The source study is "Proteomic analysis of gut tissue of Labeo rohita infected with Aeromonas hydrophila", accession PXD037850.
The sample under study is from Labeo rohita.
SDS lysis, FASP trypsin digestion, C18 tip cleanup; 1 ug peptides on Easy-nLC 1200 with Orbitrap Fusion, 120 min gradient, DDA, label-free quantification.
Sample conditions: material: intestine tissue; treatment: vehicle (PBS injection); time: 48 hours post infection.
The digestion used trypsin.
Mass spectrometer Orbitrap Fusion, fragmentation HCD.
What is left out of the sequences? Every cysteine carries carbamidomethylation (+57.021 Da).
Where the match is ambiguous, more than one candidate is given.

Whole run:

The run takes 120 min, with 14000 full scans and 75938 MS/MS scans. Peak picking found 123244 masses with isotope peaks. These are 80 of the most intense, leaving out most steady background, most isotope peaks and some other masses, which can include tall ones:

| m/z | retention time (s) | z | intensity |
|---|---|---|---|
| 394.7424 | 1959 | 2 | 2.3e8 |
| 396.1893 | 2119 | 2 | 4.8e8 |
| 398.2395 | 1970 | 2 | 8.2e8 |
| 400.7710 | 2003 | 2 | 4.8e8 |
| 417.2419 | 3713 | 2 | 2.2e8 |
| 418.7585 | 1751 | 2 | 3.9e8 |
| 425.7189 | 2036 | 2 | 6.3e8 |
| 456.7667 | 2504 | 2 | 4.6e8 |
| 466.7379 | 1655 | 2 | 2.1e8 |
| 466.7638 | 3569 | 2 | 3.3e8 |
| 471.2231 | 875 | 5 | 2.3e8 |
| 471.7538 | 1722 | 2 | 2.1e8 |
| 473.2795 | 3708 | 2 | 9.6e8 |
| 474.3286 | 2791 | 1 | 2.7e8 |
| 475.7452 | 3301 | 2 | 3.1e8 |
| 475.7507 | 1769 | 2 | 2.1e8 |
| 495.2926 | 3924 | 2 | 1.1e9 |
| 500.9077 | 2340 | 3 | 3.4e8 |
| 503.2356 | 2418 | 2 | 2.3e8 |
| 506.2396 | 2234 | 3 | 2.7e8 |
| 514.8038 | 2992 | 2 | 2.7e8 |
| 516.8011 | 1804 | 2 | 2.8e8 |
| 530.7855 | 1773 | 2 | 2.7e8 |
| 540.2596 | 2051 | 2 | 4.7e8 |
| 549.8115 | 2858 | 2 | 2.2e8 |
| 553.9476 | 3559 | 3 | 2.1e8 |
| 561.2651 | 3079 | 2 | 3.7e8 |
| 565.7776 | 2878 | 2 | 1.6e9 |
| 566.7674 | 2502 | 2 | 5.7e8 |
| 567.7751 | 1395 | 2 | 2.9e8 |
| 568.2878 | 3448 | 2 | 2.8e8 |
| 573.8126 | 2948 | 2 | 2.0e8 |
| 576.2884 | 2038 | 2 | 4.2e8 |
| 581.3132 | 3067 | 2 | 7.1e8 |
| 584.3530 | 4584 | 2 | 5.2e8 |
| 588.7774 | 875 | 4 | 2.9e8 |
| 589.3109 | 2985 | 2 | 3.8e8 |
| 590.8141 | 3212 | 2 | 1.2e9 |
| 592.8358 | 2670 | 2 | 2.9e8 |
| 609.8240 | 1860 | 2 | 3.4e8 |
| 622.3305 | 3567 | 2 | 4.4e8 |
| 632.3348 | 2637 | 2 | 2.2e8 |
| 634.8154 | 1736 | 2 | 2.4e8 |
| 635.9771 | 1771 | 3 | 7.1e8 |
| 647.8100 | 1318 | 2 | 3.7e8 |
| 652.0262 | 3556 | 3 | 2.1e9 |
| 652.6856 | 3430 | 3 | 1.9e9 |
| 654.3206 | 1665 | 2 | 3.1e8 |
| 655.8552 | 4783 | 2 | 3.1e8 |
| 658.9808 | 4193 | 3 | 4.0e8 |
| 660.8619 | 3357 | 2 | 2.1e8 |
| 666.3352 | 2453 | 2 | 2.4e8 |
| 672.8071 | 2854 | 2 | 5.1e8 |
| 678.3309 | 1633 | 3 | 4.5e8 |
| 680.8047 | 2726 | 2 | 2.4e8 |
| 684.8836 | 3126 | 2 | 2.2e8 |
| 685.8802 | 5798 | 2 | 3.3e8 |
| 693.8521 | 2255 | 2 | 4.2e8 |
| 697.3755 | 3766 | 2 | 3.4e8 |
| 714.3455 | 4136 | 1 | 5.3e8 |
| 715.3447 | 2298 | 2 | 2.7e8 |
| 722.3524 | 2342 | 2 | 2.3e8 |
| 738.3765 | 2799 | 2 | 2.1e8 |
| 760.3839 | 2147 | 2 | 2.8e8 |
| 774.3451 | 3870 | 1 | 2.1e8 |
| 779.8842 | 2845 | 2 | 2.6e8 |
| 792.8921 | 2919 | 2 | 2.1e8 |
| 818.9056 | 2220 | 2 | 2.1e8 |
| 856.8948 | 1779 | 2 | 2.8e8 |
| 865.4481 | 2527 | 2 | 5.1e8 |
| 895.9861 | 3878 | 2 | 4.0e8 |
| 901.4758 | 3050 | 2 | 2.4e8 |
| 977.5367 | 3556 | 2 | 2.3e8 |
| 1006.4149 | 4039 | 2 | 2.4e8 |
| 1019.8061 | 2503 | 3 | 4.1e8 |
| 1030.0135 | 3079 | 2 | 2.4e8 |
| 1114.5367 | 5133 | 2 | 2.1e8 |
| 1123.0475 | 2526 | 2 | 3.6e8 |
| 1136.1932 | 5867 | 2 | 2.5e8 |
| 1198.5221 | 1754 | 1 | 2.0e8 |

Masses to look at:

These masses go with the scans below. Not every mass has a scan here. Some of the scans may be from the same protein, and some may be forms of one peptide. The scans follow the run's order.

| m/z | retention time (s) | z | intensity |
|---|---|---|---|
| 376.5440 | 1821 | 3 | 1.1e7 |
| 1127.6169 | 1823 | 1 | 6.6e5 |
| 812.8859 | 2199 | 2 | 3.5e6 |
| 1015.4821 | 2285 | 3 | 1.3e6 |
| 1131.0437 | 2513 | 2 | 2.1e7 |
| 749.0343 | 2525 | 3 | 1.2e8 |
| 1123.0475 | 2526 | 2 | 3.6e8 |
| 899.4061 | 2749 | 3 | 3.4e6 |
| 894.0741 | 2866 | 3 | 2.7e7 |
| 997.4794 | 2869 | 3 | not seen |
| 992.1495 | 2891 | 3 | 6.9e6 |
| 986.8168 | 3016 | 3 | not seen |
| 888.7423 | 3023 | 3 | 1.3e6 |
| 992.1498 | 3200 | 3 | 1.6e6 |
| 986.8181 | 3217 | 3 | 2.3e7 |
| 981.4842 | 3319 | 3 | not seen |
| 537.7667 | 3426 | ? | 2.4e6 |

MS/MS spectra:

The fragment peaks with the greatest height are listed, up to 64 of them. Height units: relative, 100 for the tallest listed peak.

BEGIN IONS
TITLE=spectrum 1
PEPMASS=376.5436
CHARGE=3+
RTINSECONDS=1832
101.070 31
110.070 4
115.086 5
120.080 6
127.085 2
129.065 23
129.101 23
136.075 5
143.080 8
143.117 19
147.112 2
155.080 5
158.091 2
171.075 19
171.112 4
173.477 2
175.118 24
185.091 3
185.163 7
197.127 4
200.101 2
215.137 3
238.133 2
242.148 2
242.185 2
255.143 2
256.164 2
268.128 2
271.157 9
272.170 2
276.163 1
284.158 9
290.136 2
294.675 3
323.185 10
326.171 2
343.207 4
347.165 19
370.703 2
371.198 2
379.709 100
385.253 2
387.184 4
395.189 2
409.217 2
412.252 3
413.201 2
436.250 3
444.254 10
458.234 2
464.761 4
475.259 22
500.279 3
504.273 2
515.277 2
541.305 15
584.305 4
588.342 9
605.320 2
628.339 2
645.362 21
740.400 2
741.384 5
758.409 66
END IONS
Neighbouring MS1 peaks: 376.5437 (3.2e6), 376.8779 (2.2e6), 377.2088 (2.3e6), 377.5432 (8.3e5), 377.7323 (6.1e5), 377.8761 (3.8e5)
Candidates, best first:
* GAAGLP[+15.9949]GLKGDR (90%)
Source protein: Collagen alpha-1(I) chain (H4Q32_010349, A0ABQ8MUG8)
Ion assignments: 379.71 = y7++; 758.41 = y7; 101.07 = a2; 175.12 = y1; 129.07 = b2; 475.26 = y4; 645.36 = y6; 143.12 = int(GL-CO); 171.08 = int(P[+15.9949]G); 347.17 = y3; 323.19 = y6++; 588.34 = y5; 284.16 = int(GLP[+15.9949]); 143.08 = int(AA); 741.38 = y7-NH3; 115.09 = int(AA-CO); 464.76 = y9++; 171.11 = int(GL); 436.25 = y8++; 500.28 = y10++; 412.25 = int(P[+15.9949]GLK); 294.68 = y5++; 370.70 = y7-H2O++; 158.09 = y1-NH3; 242.15 = int(AGL); 200.10 = b3; 371.20 = y7-NH3++; 238.13 = y4++; 242.19 = int(LK); 740.40 = y7-H2O; 628.34 = y6-NH3; 458.23 = y4-NH3

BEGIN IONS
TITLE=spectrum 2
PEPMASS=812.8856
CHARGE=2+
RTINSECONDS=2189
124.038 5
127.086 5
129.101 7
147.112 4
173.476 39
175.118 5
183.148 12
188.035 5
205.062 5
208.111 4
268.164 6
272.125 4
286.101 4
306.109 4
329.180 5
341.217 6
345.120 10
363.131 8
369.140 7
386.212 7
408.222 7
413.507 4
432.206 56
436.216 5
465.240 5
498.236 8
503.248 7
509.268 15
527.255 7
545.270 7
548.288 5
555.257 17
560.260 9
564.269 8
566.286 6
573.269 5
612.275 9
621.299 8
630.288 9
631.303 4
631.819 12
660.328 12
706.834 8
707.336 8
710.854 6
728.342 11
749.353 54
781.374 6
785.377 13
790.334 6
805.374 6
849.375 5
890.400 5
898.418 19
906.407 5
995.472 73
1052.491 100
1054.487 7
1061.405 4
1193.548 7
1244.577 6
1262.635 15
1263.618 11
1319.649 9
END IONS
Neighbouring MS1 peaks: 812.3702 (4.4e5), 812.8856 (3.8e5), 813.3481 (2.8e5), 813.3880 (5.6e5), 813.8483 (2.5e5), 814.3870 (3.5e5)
Candidates, best first:
* GM[+15.9949]TGPIGPP[+15.9949]GPAGAP[+15.9949]GDK (75%)
Source protein: Collagen alpha-1(I) chain (H4Q32_010349, A0ABQ8MUG8), if the peptide is right
Ion assignments: 1052.49 = y12; 995.47 = y11; 432.21 = y4; 898.42 = y10; 555.26 = b6-H2O; 1262.64 = y14; 509.27 = b6-CH4SO; 785.38 = y9; 631.82 = y14++; 660.33 = y15++; 728.34 = y8; 345.12 = b4-H2O; 612.28 = b7-H2O; 1319.65 = y15; 560.26 = y6; 630.29 = b7; 498.24 = y11++; 363.13 = b4; 503.25 = y5; 545.27 = a6; 129.10 = y1-H2O; 1193.55 = b14; 268.16 = int(GPI); 710.85 = y16++; 566.29 = b7-CH4SO; 436.22 = int(PP[+15.9949]GPA); 205.06 = b2; 573.27 = b6; 631.30 = y7; 306.11 = b3; 286.10 = int(P[+15.9949]GD); 147.11 = y1

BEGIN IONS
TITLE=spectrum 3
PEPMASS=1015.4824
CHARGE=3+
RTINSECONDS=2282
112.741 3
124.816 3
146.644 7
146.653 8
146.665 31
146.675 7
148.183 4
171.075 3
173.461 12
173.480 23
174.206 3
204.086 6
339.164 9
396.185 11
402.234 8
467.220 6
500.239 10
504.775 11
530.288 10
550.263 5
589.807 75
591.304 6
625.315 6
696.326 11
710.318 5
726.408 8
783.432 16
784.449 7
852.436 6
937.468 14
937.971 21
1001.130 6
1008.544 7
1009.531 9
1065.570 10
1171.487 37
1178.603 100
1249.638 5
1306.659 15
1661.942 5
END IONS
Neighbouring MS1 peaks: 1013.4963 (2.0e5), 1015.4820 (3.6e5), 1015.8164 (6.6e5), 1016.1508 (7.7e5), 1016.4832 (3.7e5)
Candidates, best first:
* GEAGDNGAKGDAGAP[+15.9949]GPAGATGAP[+15.9949]GPQGPVGATGPK (40%)
Source protein: Collagen alpha-1(I) chain (H4Q32_010349, A0ABQ8MUG8), if the peptide is right
Ion assignments: 1178.60 = y13; 589.81 = y13++; 1171.49 = b14; 937.97 = y22++ 13C; 783.43 = y9; 1306.66 = y15; 937.47 = y22++; 504.78 = y11++; 396.19 = int(P[+15.9949]GPQ); 530.29 = y6; 1065.57 = y12; 339.16 = int(AP[+15.9949]GP); 402.23 = y4; 726.41 = y8; 1008.54 = y11; 852.44 = y20++; 625.32 = y14++; 467.22 = int(P[+15.9949]GPAGA); 1249.64 = y14; 171.08 = int(P[+15.9949]G)

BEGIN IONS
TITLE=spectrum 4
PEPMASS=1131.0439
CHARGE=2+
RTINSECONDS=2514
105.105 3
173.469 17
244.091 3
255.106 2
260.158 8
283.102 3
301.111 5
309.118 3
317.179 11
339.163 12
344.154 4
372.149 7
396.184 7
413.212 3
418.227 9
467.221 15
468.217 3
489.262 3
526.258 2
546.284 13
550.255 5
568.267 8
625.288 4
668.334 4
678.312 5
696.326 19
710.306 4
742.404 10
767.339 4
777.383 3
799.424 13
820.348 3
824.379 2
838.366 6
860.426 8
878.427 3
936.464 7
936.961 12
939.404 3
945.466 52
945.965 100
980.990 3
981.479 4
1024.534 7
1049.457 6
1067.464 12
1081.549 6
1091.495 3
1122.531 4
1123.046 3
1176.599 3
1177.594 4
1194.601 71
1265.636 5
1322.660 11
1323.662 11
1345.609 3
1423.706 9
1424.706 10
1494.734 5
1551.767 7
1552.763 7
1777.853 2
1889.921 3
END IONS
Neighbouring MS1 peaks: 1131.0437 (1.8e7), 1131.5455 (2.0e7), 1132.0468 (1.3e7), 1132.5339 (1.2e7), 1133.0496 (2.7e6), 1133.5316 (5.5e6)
Candidates, best first:
* GDAGAP[+15.9949]GPAGATGAP[+15.9949]GPQGPVGATGP[+15.9949]K (70%)
Source protein: Collagen alpha-1(I) chain (H4Q32_010349, A0ABQ8MUG8), if the peptide is right
Ion assignments: 945.97 = y22++ 13C; 1194.60 = y13; 945.47 = y22++; 467.22 = int(P[+15.9949]GPAGA); 799.42 = y9; 546.28 = y6; 339.16 = int(AP[+15.9949]GP); 1067.46 = b14; 936.96 = y22-H2O++ 13C; 1323.66 = y15 13C; 317.18 = y3; 1322.66 = y15; 1424.71 = y16 13C; 742.40 = y8; 418.23 = y4; 1423.71 = y16; 260.16 = y2; 860.43 = y20++; 1552.76 = y18 13C; 372.15 = b5; 1551.77 = y18; 936.46 = y22-H2O++; 396.18 = int(P[+15.9949]GPQ); 1024.53 = y11; 1081.55 = y12; 1049.46 = b14-H2O; 838.37 = b11; 550.26 = int(P[+15.9949]GPQGP); 301.11 = b4; 1494.73 = y17; 1265.64 = y14; 1177.59 = y13-H2O 13C; 710.31 = b9; 1122.53 = prec-NH3++; 344.15 = a5; 939.40 = b12; 244.09 = b3; 489.26 = y5; 1176.60 = y13-H2O; 980.99 = y23++; 283.10 = b4-H2O; 820.35 = b11-H2O; 1889.92 = y22

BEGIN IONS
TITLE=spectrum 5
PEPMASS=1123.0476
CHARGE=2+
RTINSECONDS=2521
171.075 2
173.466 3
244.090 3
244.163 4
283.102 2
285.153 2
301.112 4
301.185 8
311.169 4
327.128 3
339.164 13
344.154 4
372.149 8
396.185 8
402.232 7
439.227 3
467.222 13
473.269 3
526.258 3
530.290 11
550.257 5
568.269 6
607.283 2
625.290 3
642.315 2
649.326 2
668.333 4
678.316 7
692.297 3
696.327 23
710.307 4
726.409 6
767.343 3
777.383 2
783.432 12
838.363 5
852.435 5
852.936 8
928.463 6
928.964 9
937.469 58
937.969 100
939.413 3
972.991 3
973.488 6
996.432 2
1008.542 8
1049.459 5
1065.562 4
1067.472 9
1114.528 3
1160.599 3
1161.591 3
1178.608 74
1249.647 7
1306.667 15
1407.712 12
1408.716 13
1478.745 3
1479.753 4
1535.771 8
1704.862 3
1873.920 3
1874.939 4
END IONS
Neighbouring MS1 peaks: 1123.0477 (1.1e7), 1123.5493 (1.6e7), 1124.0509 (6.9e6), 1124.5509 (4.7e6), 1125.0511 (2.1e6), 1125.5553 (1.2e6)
Candidates, best first:
* GDAGAP[+15.9949]GPAGATGAP[+15.9949]GPQGPVGATGPK (75%)
Source protein: Collagen alpha-1(I) chain (H4Q32_010349, A0ABQ8MUG8), if the peptide is right
Ion assignments: 937.97 = y22++ 13C; 1178.61 = y13; 937.47 = y22++; 1306.67 = y15; 339.16 = int(AP[+15.9949]GP); 467.22 = int(P[+15.9949]GPAGA); 1408.72 = y16 13C; 783.43 = y9; 1407.71 = y16; 530.29 = y6; 1067.47 = b14; 928.96 = y22-H2O++ 13C; 852.94 = y20++ 13C; 372.15 = b5; 301.19 = y3; 1008.54 = y11; 1535.77 = y18; 396.19 = int(P[+15.9949]GPQ); 402.23 = y4; 1249.65 = y14; 928.46 = y22-H2O++; 726.41 = y8; 838.36 = b11; 1049.46 = b14-H2O; 852.44 = y20++; 550.26 = int(P[+15.9949]GPQGP); 710.31 = b9; 1065.56 = y12; 301.11 = b4; 344.15 = a5; 1874.94 = y22 13C; 1479.75 = y17 13C; 311.17 = int(GPVG); 244.16 = y2; 939.41 = b12; 1478.75 = y17; 1161.59 = y13-NH3; 1114.53 = prec-NH3++; 473.27 = y5; 1160.60 = y13-H2O; 244.09 = b3; 972.99 = y23++; 692.30 = b9-H2O; 1873.92 = y22; 996.43 = b13; 171.08 = int(P[+15.9949]G); 283.10 = b4-H2O

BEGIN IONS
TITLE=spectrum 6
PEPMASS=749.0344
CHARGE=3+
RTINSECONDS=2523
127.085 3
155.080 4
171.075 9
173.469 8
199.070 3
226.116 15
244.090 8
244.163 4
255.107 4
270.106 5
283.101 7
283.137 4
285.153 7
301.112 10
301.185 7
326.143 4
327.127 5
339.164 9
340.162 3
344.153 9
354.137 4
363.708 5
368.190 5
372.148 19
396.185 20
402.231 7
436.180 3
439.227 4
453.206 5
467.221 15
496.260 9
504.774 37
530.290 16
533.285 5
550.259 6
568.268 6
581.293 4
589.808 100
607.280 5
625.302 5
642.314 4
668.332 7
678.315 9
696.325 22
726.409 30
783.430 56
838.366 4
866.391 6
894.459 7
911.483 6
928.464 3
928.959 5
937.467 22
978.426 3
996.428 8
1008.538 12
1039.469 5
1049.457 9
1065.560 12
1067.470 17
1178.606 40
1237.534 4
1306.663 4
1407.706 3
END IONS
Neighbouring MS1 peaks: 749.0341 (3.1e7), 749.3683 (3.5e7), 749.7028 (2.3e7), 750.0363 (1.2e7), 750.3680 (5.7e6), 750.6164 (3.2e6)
Candidates, best first:
* GDAGAP[+15.9949]GPAGATGAP[+15.9949]GPQGPVGATGPK (65%)
Source protein: Collagen alpha-1(I) chain (H4Q32_010349, A0ABQ8MUG8), if the peptide is right
Ion assignments: 589.81 = y13++; 783.43 = y9; 1178.61 = y13; 504.77 = y11++; 726.41 = y8; 937.47 = y22++; 396.19 = int(P[+15.9949]GPQ); 372.15 = b5; 1067.47 = b14; 530.29 = y6; 467.22 = int(P[+15.9949]GPAGA); 226.12 = int(PQ); 1008.54 = y11; 1065.56 = y12; 301.11 = b4; 339.16 = int(AP[+15.9949]GP); 171.08 = int(P[+15.9949]G); 496.26 = y11-NH3++; 1049.46 = b14-H2O; 344.15 = a5; 996.43 = b13; 244.09 = b3; 301.19 = y3; 894.46 = y10-NH3; 283.10 = b4-H2O; 402.23 = y4; 911.48 = y10; 550.26 = int(P[+15.9949]GPQGP); 533.29 = y12++; 363.71 = y8++; 1039.47 = a14; 453.21 = int(P[+15.9949]GPQG); 928.96 = y22-NH3++; 244.16 = y2; 283.14 = int(GPQ); 155.08 = int(GP); 1237.53 = b16; 1306.66 = y15; 354.14 = b5-H2O; 581.29 = y13-NH3++; 838.37 = b11; 978.43 = b13-H2O; 928.46 = y22-H2O++; 127.09 = int(GP-CO); 1407.71 = y16

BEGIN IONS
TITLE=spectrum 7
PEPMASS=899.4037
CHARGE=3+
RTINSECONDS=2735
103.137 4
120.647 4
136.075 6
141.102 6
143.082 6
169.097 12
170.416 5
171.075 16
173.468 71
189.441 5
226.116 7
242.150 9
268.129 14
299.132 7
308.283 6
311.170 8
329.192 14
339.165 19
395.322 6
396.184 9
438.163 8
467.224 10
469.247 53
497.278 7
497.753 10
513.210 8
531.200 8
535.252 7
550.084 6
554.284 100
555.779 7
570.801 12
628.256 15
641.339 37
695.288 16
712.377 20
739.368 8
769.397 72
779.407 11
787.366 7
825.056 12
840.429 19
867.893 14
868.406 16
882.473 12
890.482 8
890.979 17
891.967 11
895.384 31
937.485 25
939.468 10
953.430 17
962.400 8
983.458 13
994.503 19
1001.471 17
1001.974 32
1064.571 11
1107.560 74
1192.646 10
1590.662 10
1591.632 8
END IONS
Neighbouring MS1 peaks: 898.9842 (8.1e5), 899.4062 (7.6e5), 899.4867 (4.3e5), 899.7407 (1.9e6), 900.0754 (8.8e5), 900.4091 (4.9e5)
Candidates, best first:
* GFTGM[+15.9949]QGPP[+15.9949]GPP[+15.9949]GSSGEP[+15.9949]GPAGASGPAGPR (35%)
Source protein: Collagen alpha-1(I) chain (H4Q32_010349, A0ABQ8MUG8), if the peptide is right
Ion assignments: 554.28 = y13++; 1107.56 = y13; 769.40 = y9; 469.25 = y11++; 641.34 = y7; 1001.97 = y23++ 13C; 937.49 = y11; 712.38 = y8; 840.43 = y10; 994.50 = y12; 339.17 = int(P[+15.9949]GPA); 1001.47 = y23++; 171.08 = int(P[+15.9949]G); 695.29 = b7; 867.89 = y20++; 268.13 = int(GPP[+15.9949]); 329.19 = y3; 169.10 = int(PA); 497.75 = y12++; 467.22 = int(P[+15.9949]GPAGA); 962.40 = b10; 497.28 = y5; 535.25 = int(PP[+15.9949]GPP[+15.9949]G); 141.10 = int(PA-CO); 143.08 = int(P[+15.9949]G-CO)

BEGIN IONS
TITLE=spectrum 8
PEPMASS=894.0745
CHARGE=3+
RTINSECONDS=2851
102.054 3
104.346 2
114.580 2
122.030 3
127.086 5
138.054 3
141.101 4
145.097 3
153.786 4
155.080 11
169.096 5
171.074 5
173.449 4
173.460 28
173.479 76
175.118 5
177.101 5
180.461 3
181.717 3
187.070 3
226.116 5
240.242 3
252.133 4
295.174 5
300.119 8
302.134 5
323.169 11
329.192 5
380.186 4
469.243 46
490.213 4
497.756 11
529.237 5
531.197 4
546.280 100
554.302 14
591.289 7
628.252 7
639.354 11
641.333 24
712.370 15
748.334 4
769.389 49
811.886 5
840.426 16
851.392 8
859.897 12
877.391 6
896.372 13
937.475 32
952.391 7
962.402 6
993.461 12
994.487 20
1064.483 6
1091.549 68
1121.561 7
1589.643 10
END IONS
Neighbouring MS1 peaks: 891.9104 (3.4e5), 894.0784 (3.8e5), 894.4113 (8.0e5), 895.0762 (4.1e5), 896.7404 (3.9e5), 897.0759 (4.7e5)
Candidates, best first:
* GFTGM[+15.9949]QGPP[+15.9949]GPP[+15.9949]GSSGEPGPAGASGPAGPR (35%)
Source protein: Collagen alpha-1(I) chain (H4Q32_010349, A0ABQ8MUG8), if the peptide is right
Ion assignments: 546.28 = y13++; 1091.55 = y13; 769.39 = y9; 469.24 = y11++; 937.48 = y11; 641.33 = y7; 840.43 = y10; 712.37 = y8; 554.30 = y6; 859.90 = y20++; 993.46 = y23++; 323.17 = int(PGPA); 497.76 = y12++; 155.08 = int(GP); 1589.64 = b17; 851.39 = y20-NH3++; 962.40 = b10; 171.07 = int(P[+15.9949]G); 169.10 = int(PA); 226.12 = int(GPA); 175.12 = y1; 177.10 = a2; 329.19 = y3; 127.09 = int(GP-CO); 252.13 = int(PGP); 531.20 = int(P[+15.9949]GSSGE); 141.10 = int(PA-CO); 187.07 = int(GE); 102.05 = imm E

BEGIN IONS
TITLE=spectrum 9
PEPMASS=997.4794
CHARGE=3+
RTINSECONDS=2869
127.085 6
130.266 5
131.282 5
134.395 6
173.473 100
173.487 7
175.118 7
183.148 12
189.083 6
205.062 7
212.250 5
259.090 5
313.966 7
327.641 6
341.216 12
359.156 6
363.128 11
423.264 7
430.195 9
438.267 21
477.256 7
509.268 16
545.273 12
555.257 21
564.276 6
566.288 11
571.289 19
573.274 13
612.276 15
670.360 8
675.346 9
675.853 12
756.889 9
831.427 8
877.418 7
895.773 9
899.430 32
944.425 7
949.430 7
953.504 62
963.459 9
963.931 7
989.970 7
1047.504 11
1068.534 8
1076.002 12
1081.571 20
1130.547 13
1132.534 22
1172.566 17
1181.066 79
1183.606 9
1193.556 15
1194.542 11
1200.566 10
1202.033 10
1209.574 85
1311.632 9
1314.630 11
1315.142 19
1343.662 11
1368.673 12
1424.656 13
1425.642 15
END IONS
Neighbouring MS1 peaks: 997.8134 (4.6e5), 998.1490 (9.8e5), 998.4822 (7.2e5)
Candidates, best first: no confident match

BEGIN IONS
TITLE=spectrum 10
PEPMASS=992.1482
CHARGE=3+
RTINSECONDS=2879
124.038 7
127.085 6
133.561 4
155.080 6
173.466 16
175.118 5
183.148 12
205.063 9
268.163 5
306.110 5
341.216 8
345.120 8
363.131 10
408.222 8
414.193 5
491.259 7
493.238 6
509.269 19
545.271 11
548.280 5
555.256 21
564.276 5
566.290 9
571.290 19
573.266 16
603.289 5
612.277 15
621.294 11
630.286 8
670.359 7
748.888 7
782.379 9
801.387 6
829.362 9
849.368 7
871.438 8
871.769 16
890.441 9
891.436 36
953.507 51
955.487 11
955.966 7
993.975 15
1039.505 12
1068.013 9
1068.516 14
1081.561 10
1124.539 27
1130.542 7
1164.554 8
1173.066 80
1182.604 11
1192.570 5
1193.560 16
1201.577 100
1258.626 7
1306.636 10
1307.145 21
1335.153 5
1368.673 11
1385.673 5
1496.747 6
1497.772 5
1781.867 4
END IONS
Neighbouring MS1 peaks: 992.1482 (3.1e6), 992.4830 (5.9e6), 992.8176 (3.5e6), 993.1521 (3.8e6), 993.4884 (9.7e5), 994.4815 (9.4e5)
Candidates, best first:
* GM[+15.9949]TGPIGPP[+15.9949]GPAGAP[+15.9949]GDKGETGAP[+15.9949]GLVGPNGAR (75%)
Source protein: Collagen alpha-1(I) chain (H4Q32_010349, A0ABQ8MUG8), if the peptide is right
Ion assignments: 1201.58 = y27++; 1173.07 = y26++; 953.51 = y10; 891.44 = y19++; 1124.54 = y25++; 1307.15 = y29++ 13C; 555.26 = b6-H2O; 571.29 = y6; 509.27 = b6-CH4SO; 573.27 = b6; 1193.56 = b14; 612.28 = b7-H2O; 1068.52 = y24++ 13C; 1039.51 = y23++; 1182.60 = y13; 545.27 = a6; 1368.67 = y15; 1306.64 = y29++; 1081.56 = y12; 363.13 = b4; 890.44 = y30+++; 1068.01 = y24++; 205.06 = b2; 566.29 = b7-CH4SO; 1164.55 = y26-NH3++; 630.29 = b7; 345.12 = b4-H2O; 670.36 = y7; 748.89 = y16++; 127.09 = int(GP-CO); 155.08 = int(GP); 493.24 = int(PP[+15.9949]GPAG); 414.19 = int(P[+15.9949]GDK); 1335.15 = y30++; 1192.57 = y27-H2O++; 268.16 = int(GPI); 306.11 = b3; 1385.67 = y31++; 175.12 = y1; 1781.87 = y19

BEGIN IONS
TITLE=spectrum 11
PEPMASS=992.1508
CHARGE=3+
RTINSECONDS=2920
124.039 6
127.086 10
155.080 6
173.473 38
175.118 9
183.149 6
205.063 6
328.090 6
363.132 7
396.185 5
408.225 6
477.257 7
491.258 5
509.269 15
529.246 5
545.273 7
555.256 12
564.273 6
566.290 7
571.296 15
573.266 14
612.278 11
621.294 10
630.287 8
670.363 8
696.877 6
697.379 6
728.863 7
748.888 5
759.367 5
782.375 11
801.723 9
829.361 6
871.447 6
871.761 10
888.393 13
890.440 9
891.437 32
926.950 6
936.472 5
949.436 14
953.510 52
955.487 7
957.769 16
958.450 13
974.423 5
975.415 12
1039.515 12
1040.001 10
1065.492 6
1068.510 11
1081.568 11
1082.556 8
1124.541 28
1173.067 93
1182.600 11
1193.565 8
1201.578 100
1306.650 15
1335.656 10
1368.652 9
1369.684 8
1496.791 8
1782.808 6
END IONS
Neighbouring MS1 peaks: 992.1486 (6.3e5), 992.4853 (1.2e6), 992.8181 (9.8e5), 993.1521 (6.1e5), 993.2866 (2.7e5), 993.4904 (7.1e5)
Candidates, best first:
* GM[+15.9949]TGPIGPP[+15.9949]GPAGAP[+15.9949]GDKGETGAP[+15.9949]GLVGPNGAR (70%)
Source protein: Collagen alpha-1(I) chain (H4Q32_010349, A0ABQ8MUG8), if the peptide is right
Ion assignments: 1201.58 = y27++; 1173.07 = y26++; 953.51 = y10; 891.44 = y19++; 1124.54 = y25++; 1306.65 = y29++; 509.27 = b6-CH4SO; 571.30 = y6; 573.27 = b6; 888.39 = b20-NH3++; 1039.52 = y23++; 555.26 = b6-H2O; 1182.60 = y13; 612.28 = b7-H2O; 1081.57 = y12; 127.09 = int(GP-CO); 890.44 = y30+++; 175.12 = y1; 670.36 = y7; 1496.79 = y16; 1193.57 = b14; 630.29 = b7; 363.13 = b4; 545.27 = a6; 566.29 = b7-CH4SO; 477.26 = y10++; 155.08 = int(GP); 926.95 = y20++; 205.06 = b2; 1065.49 = b12; 396.19 = b5-CH4SO; 936.47 = y10-NH3; 748.89 = y16++

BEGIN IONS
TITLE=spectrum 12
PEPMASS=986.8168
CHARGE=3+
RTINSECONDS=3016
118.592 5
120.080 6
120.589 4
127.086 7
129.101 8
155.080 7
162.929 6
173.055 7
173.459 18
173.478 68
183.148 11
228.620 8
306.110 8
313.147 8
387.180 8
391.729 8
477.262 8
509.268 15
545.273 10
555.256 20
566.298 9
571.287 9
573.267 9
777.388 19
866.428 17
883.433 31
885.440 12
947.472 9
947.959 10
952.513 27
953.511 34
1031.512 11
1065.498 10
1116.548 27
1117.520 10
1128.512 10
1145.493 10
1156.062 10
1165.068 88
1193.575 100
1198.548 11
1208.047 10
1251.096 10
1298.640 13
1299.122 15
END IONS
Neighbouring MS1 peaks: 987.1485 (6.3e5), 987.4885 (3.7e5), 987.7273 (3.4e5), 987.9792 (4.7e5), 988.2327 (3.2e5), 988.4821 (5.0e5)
Candidates, best first:
* GM[+15.9949]TGPIGPP[+15.9949]GPAGAPGDKGETGAP[+15.9949]GLVGPNGAR (35%)
Source protein: Collagen alpha-1(I) chain (H4Q32_010349, A0ABQ8MUG8), if the peptide is right
Ion assignments: 1193.58 = b14; 1165.07 = y26++; 953.51 = y10; 883.43 = y19++; 1116.55 = y25++; 555.26 = b6-H2O; 509.27 = b6-CH4SO; 1298.64 = y29++; 1031.51 = y23++; 1065.50 = b12; 545.27 = a6; 1156.06 = y26-H2O++; 573.27 = b6; 571.29 = y6; 947.47 = y21++; 477.26 = y10++; 306.11 = b3; 173.06 = int(GD); 127.09 = int(GP-CO); 155.08 = int(GP)

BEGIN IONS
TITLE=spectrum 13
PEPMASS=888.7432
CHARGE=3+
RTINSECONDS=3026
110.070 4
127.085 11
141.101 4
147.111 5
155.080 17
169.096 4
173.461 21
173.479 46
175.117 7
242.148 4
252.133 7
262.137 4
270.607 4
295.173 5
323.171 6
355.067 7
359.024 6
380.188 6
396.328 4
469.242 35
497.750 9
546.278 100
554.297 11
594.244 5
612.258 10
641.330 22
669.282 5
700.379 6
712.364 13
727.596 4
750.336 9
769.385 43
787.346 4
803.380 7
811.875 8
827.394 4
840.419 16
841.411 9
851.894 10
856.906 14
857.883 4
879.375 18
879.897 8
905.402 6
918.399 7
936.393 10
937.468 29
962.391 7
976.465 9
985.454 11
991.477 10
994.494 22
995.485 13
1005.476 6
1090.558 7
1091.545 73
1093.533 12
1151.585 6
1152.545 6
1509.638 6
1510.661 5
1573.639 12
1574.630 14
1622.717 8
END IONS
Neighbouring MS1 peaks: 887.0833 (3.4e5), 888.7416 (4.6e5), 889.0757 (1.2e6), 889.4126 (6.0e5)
Candidates, best first:
* GFTGM[+15.9949]QGPP[+15.9949]GPPGSSGEPGPAGASGPAGPR (35%)
Source protein: Collagen alpha-1(I) chain (H4Q32_010349, A0ABQ8MUG8), if the peptide is right
Ion assignments: 546.28 = y13++; 1091.55 = y13; 769.39 = y9; 469.24 = y11++; 937.47 = y11; 641.33 = y7; 994.49 = y12; 155.08 = int(GP); 840.42 = y10; 1574.63 = b17 13C; 712.36 = y8; 1573.64 = b17; 554.30 = y6; 127.09 = int(GP-CO); 985.45 = y23++; 851.89 = y20++; 497.75 = y12++; 962.39 = b10; 252.13 = int(GPP); 803.38 = y19++; 175.12 = y1; 1509.64 = b17-CH4SO; 380.19 = int(PGPAG); 141.10 = int(PA-CO); 169.10 = int(PA)

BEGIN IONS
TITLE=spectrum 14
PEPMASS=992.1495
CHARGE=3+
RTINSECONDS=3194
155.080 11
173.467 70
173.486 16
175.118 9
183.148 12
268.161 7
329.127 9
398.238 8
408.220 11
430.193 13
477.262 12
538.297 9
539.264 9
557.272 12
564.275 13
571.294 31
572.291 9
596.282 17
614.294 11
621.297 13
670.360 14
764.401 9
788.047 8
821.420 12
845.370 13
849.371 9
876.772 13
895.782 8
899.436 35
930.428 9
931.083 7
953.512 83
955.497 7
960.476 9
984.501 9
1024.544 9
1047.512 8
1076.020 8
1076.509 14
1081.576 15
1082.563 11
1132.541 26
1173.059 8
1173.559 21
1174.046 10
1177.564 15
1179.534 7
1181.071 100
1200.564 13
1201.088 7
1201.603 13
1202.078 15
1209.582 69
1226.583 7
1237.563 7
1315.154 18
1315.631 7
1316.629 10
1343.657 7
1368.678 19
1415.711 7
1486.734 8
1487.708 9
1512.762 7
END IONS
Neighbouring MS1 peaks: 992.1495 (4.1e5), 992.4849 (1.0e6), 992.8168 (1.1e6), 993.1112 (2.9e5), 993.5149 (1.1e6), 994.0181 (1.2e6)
Candidates, best first:
* GMTGPIGPP[+15.9949]GP[+15.9949]AGAP[+15.9949]GDKGETGAP[+15.9949]GLVGPNGAR (30%)
Source protein: Collagen alpha-1(I) chain (H4Q32_010349, A0ABQ8MUG8), if the peptide is right
Ion assignments: 1181.07 = y26++; 953.51 = y10; 1209.58 = y27++; 571.29 = y6; 1132.54 = y25++; 1368.68 = y15; 596.28 = b7-H2O; 1081.58 = y12; 670.36 = y7; 430.19 = int(DKGE); 1200.56 = y27-H2O++; 477.26 = y10++; 557.27 = b6; 614.29 = b7; 155.08 = int(GP); 539.26 = b6-H2O; 1487.71 = prec++; 329.13 = b4-H2O; 1024.54 = y11; 175.12 = y1; 1047.51 = y23++; 1076.02 = y24++

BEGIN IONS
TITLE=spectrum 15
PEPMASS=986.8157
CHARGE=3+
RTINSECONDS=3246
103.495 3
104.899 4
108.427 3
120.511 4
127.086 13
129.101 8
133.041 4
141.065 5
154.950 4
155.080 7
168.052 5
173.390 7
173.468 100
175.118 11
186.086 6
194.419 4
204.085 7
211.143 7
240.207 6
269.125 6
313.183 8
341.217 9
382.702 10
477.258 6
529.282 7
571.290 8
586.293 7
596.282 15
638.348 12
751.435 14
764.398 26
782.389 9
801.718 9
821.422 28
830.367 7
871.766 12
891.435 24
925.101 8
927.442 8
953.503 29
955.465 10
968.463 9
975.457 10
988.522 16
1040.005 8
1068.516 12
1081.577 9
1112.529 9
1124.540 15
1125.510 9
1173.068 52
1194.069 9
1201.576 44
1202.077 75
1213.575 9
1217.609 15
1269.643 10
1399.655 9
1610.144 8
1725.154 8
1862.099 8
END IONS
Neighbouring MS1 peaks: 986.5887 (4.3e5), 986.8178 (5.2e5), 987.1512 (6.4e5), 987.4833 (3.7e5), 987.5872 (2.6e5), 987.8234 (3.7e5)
Candidates, best first:
* GMTGPIGPP[+15.9949]GPAGAP[+15.9949]GDKGETGAP[+15.9949]GLVGPNGAR (35%)
Source protein: Collagen alpha-1(I) chain (H4Q32_010349, A0ABQ8MUG8), if the peptide is right
Ion assignments: 1202.08 = y27++ 13C; 1173.07 = y26++; 1201.58 = y27++; 953.50 = y10; 891.44 = y19++; 1124.54 = y25++; 596.28 = b7-H2O; 175.12 = y1; 955.47 = y21++; 571.29 = y6; 477.26 = y10++; 269.13 = int(GPN)

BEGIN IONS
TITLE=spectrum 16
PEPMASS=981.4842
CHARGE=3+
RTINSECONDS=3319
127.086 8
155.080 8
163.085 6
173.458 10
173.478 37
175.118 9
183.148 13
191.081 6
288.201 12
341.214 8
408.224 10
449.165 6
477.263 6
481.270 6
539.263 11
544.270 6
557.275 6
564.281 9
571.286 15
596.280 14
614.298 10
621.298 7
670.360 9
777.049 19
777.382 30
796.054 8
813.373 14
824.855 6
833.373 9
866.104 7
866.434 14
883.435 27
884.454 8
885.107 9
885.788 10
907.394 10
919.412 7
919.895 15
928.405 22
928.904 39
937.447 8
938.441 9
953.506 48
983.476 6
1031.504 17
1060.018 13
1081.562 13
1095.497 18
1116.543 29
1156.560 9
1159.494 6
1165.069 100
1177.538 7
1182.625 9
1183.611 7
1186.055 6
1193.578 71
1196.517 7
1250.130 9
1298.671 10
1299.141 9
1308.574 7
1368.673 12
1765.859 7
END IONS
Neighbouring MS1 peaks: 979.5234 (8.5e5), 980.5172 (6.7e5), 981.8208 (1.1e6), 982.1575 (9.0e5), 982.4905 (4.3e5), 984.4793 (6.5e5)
Candidates, best first:
* GMTGPIGPP[+15.9949]GPAGAPGDKGETGAP[+15.9949]GLVGPNGAR (40%)
Source protein: Collagen alpha-1(I) chain (H4Q32_010349, A0ABQ8MUG8), if the peptide is right
Ion assignments: 1165.07 = y26++; 1193.58 = y27++; 953.51 = y10; 1116.54 = y25++; 883.44 = y19++; 1031.50 = y23++; 571.29 = y6; 596.28 = b7-H2O; 1081.56 = y12; 1060.02 = y24++; 1368.67 = y15; 539.26 = b6-H2O; 614.30 = b7; 1298.67 = y29++; 938.44 = y21-H2O++; 885.11 = y30+++; 1182.63 = y13; 1156.56 = y26-NH3++; 175.12 = y1; 670.36 = y7; 1250.13 = y28++; 127.09 = int(GP-CO); 155.08 = int(GP); 1765.86 = y19; 1177.54 = b14; 557.28 = b6; 477.26 = y10++

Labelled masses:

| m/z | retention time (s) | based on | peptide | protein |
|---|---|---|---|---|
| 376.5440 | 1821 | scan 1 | GAAGLP[+15.9949]GLKGDR | Collagen alpha-1(I) chain (A0ABQ8MUG8) |
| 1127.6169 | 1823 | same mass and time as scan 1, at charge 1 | GAAGLP[+15.9949]GLKGDR | Collagen alpha-1(I) chain (A0ABQ8MUG8) |
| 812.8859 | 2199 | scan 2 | GM[+15.9949]TGPIGPP[+15.9949]GPAGAP[+15.9949]GDK (uncertain) | Collagen alpha-1(I) chain (A0ABQ8MUG8), if the peptide is right |
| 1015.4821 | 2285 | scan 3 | GEAGDNGAKGDAGAP[+15.9949]GPAGATGAP[+15.9949]GPQGPVGATGPK (only a guess) | Collagen alpha-1(I) chain (A0ABQ8MUG8), if the peptide is right |
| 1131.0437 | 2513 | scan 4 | GDAGAP[+15.9949]GPAGATGAP[+15.9949]GPQGPVGATGP[+15.9949]K (uncertain) | Collagen alpha-1(I) chain (A0ABQ8MUG8), if the peptide is right |
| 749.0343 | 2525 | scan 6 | GDAGAP[+15.9949]GPAGATGAP[+15.9949]GPQGPVGATGPK (uncertain) | Collagen alpha-1(I) chain (A0ABQ8MUG8), if the peptide is right |
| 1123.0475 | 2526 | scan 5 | GDAGAP[+15.9949]GPAGATGAP[+15.9949]GPQGPVGATGPK (uncertain) | Collagen alpha-1(I) chain (A0ABQ8MUG8), if the peptide is right |
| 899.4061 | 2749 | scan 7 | GFTGM[+15.9949]QGPP[+15.9949]GPP[+15.9949]GSSGEP[+15.9949]GPAGASGPAGPR (only a guess) | Collagen alpha-1(I) chain (A0ABQ8MUG8), if the peptide is right |
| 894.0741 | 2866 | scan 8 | GFTGM[+15.9949]QGPP[+15.9949]GPP[+15.9949]GSSGEPGPAGASGPAGPR (only a guess) | Collagen alpha-1(I) chain (A0ABQ8MUG8), if the peptide is right |
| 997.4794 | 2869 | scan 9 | unassigned | - |
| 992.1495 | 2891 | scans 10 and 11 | GM[+15.9949]TGPIGPP[+15.9949]GPAGAP[+15.9949]GDKGETGAP[+15.9949]GLVGPNGAR (uncertain) | Collagen alpha-1(I) chain (A0ABQ8MUG8), if the peptide is right |
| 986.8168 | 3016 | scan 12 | GM[+15.9949]TGPIGPP[+15.9949]GPAGAPGDKGETGAP[+15.9949]GLVGPNGAR (only a guess) | Collagen alpha-1(I) chain (A0ABQ8MUG8), if the peptide is right |
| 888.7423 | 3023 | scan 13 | GFTGM[+15.9949]QGPP[+15.9949]GPPGSSGEPGPAGASGPAGPR (only a guess) | Collagen alpha-1(I) chain (A0ABQ8MUG8), if the peptide is right |
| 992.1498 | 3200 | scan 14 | GMTGPIGPP[+15.9949]GP[+15.9949]AGAP[+15.9949]GDKGETGAP[+15.9949]GLVGPNGAR (only a guess) | Collagen alpha-1(I) chain (A0ABQ8MUG8), if the peptide is right |
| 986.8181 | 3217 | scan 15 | GMTGPIGPP[+15.9949]GPAGAP[+15.9949]GDKGETGAP[+15.9949]GLVGPNGAR (only a guess) | Collagen alpha-1(I) chain (A0ABQ8MUG8), if the peptide is right |
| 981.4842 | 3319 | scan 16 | GMTGPIGPP[+15.9949]GPAGAPGDKGETGAP[+15.9949]GLVGPNGAR (only a guess) | Collagen alpha-1(I) chain (A0ABQ8MUG8), if the peptide is right |
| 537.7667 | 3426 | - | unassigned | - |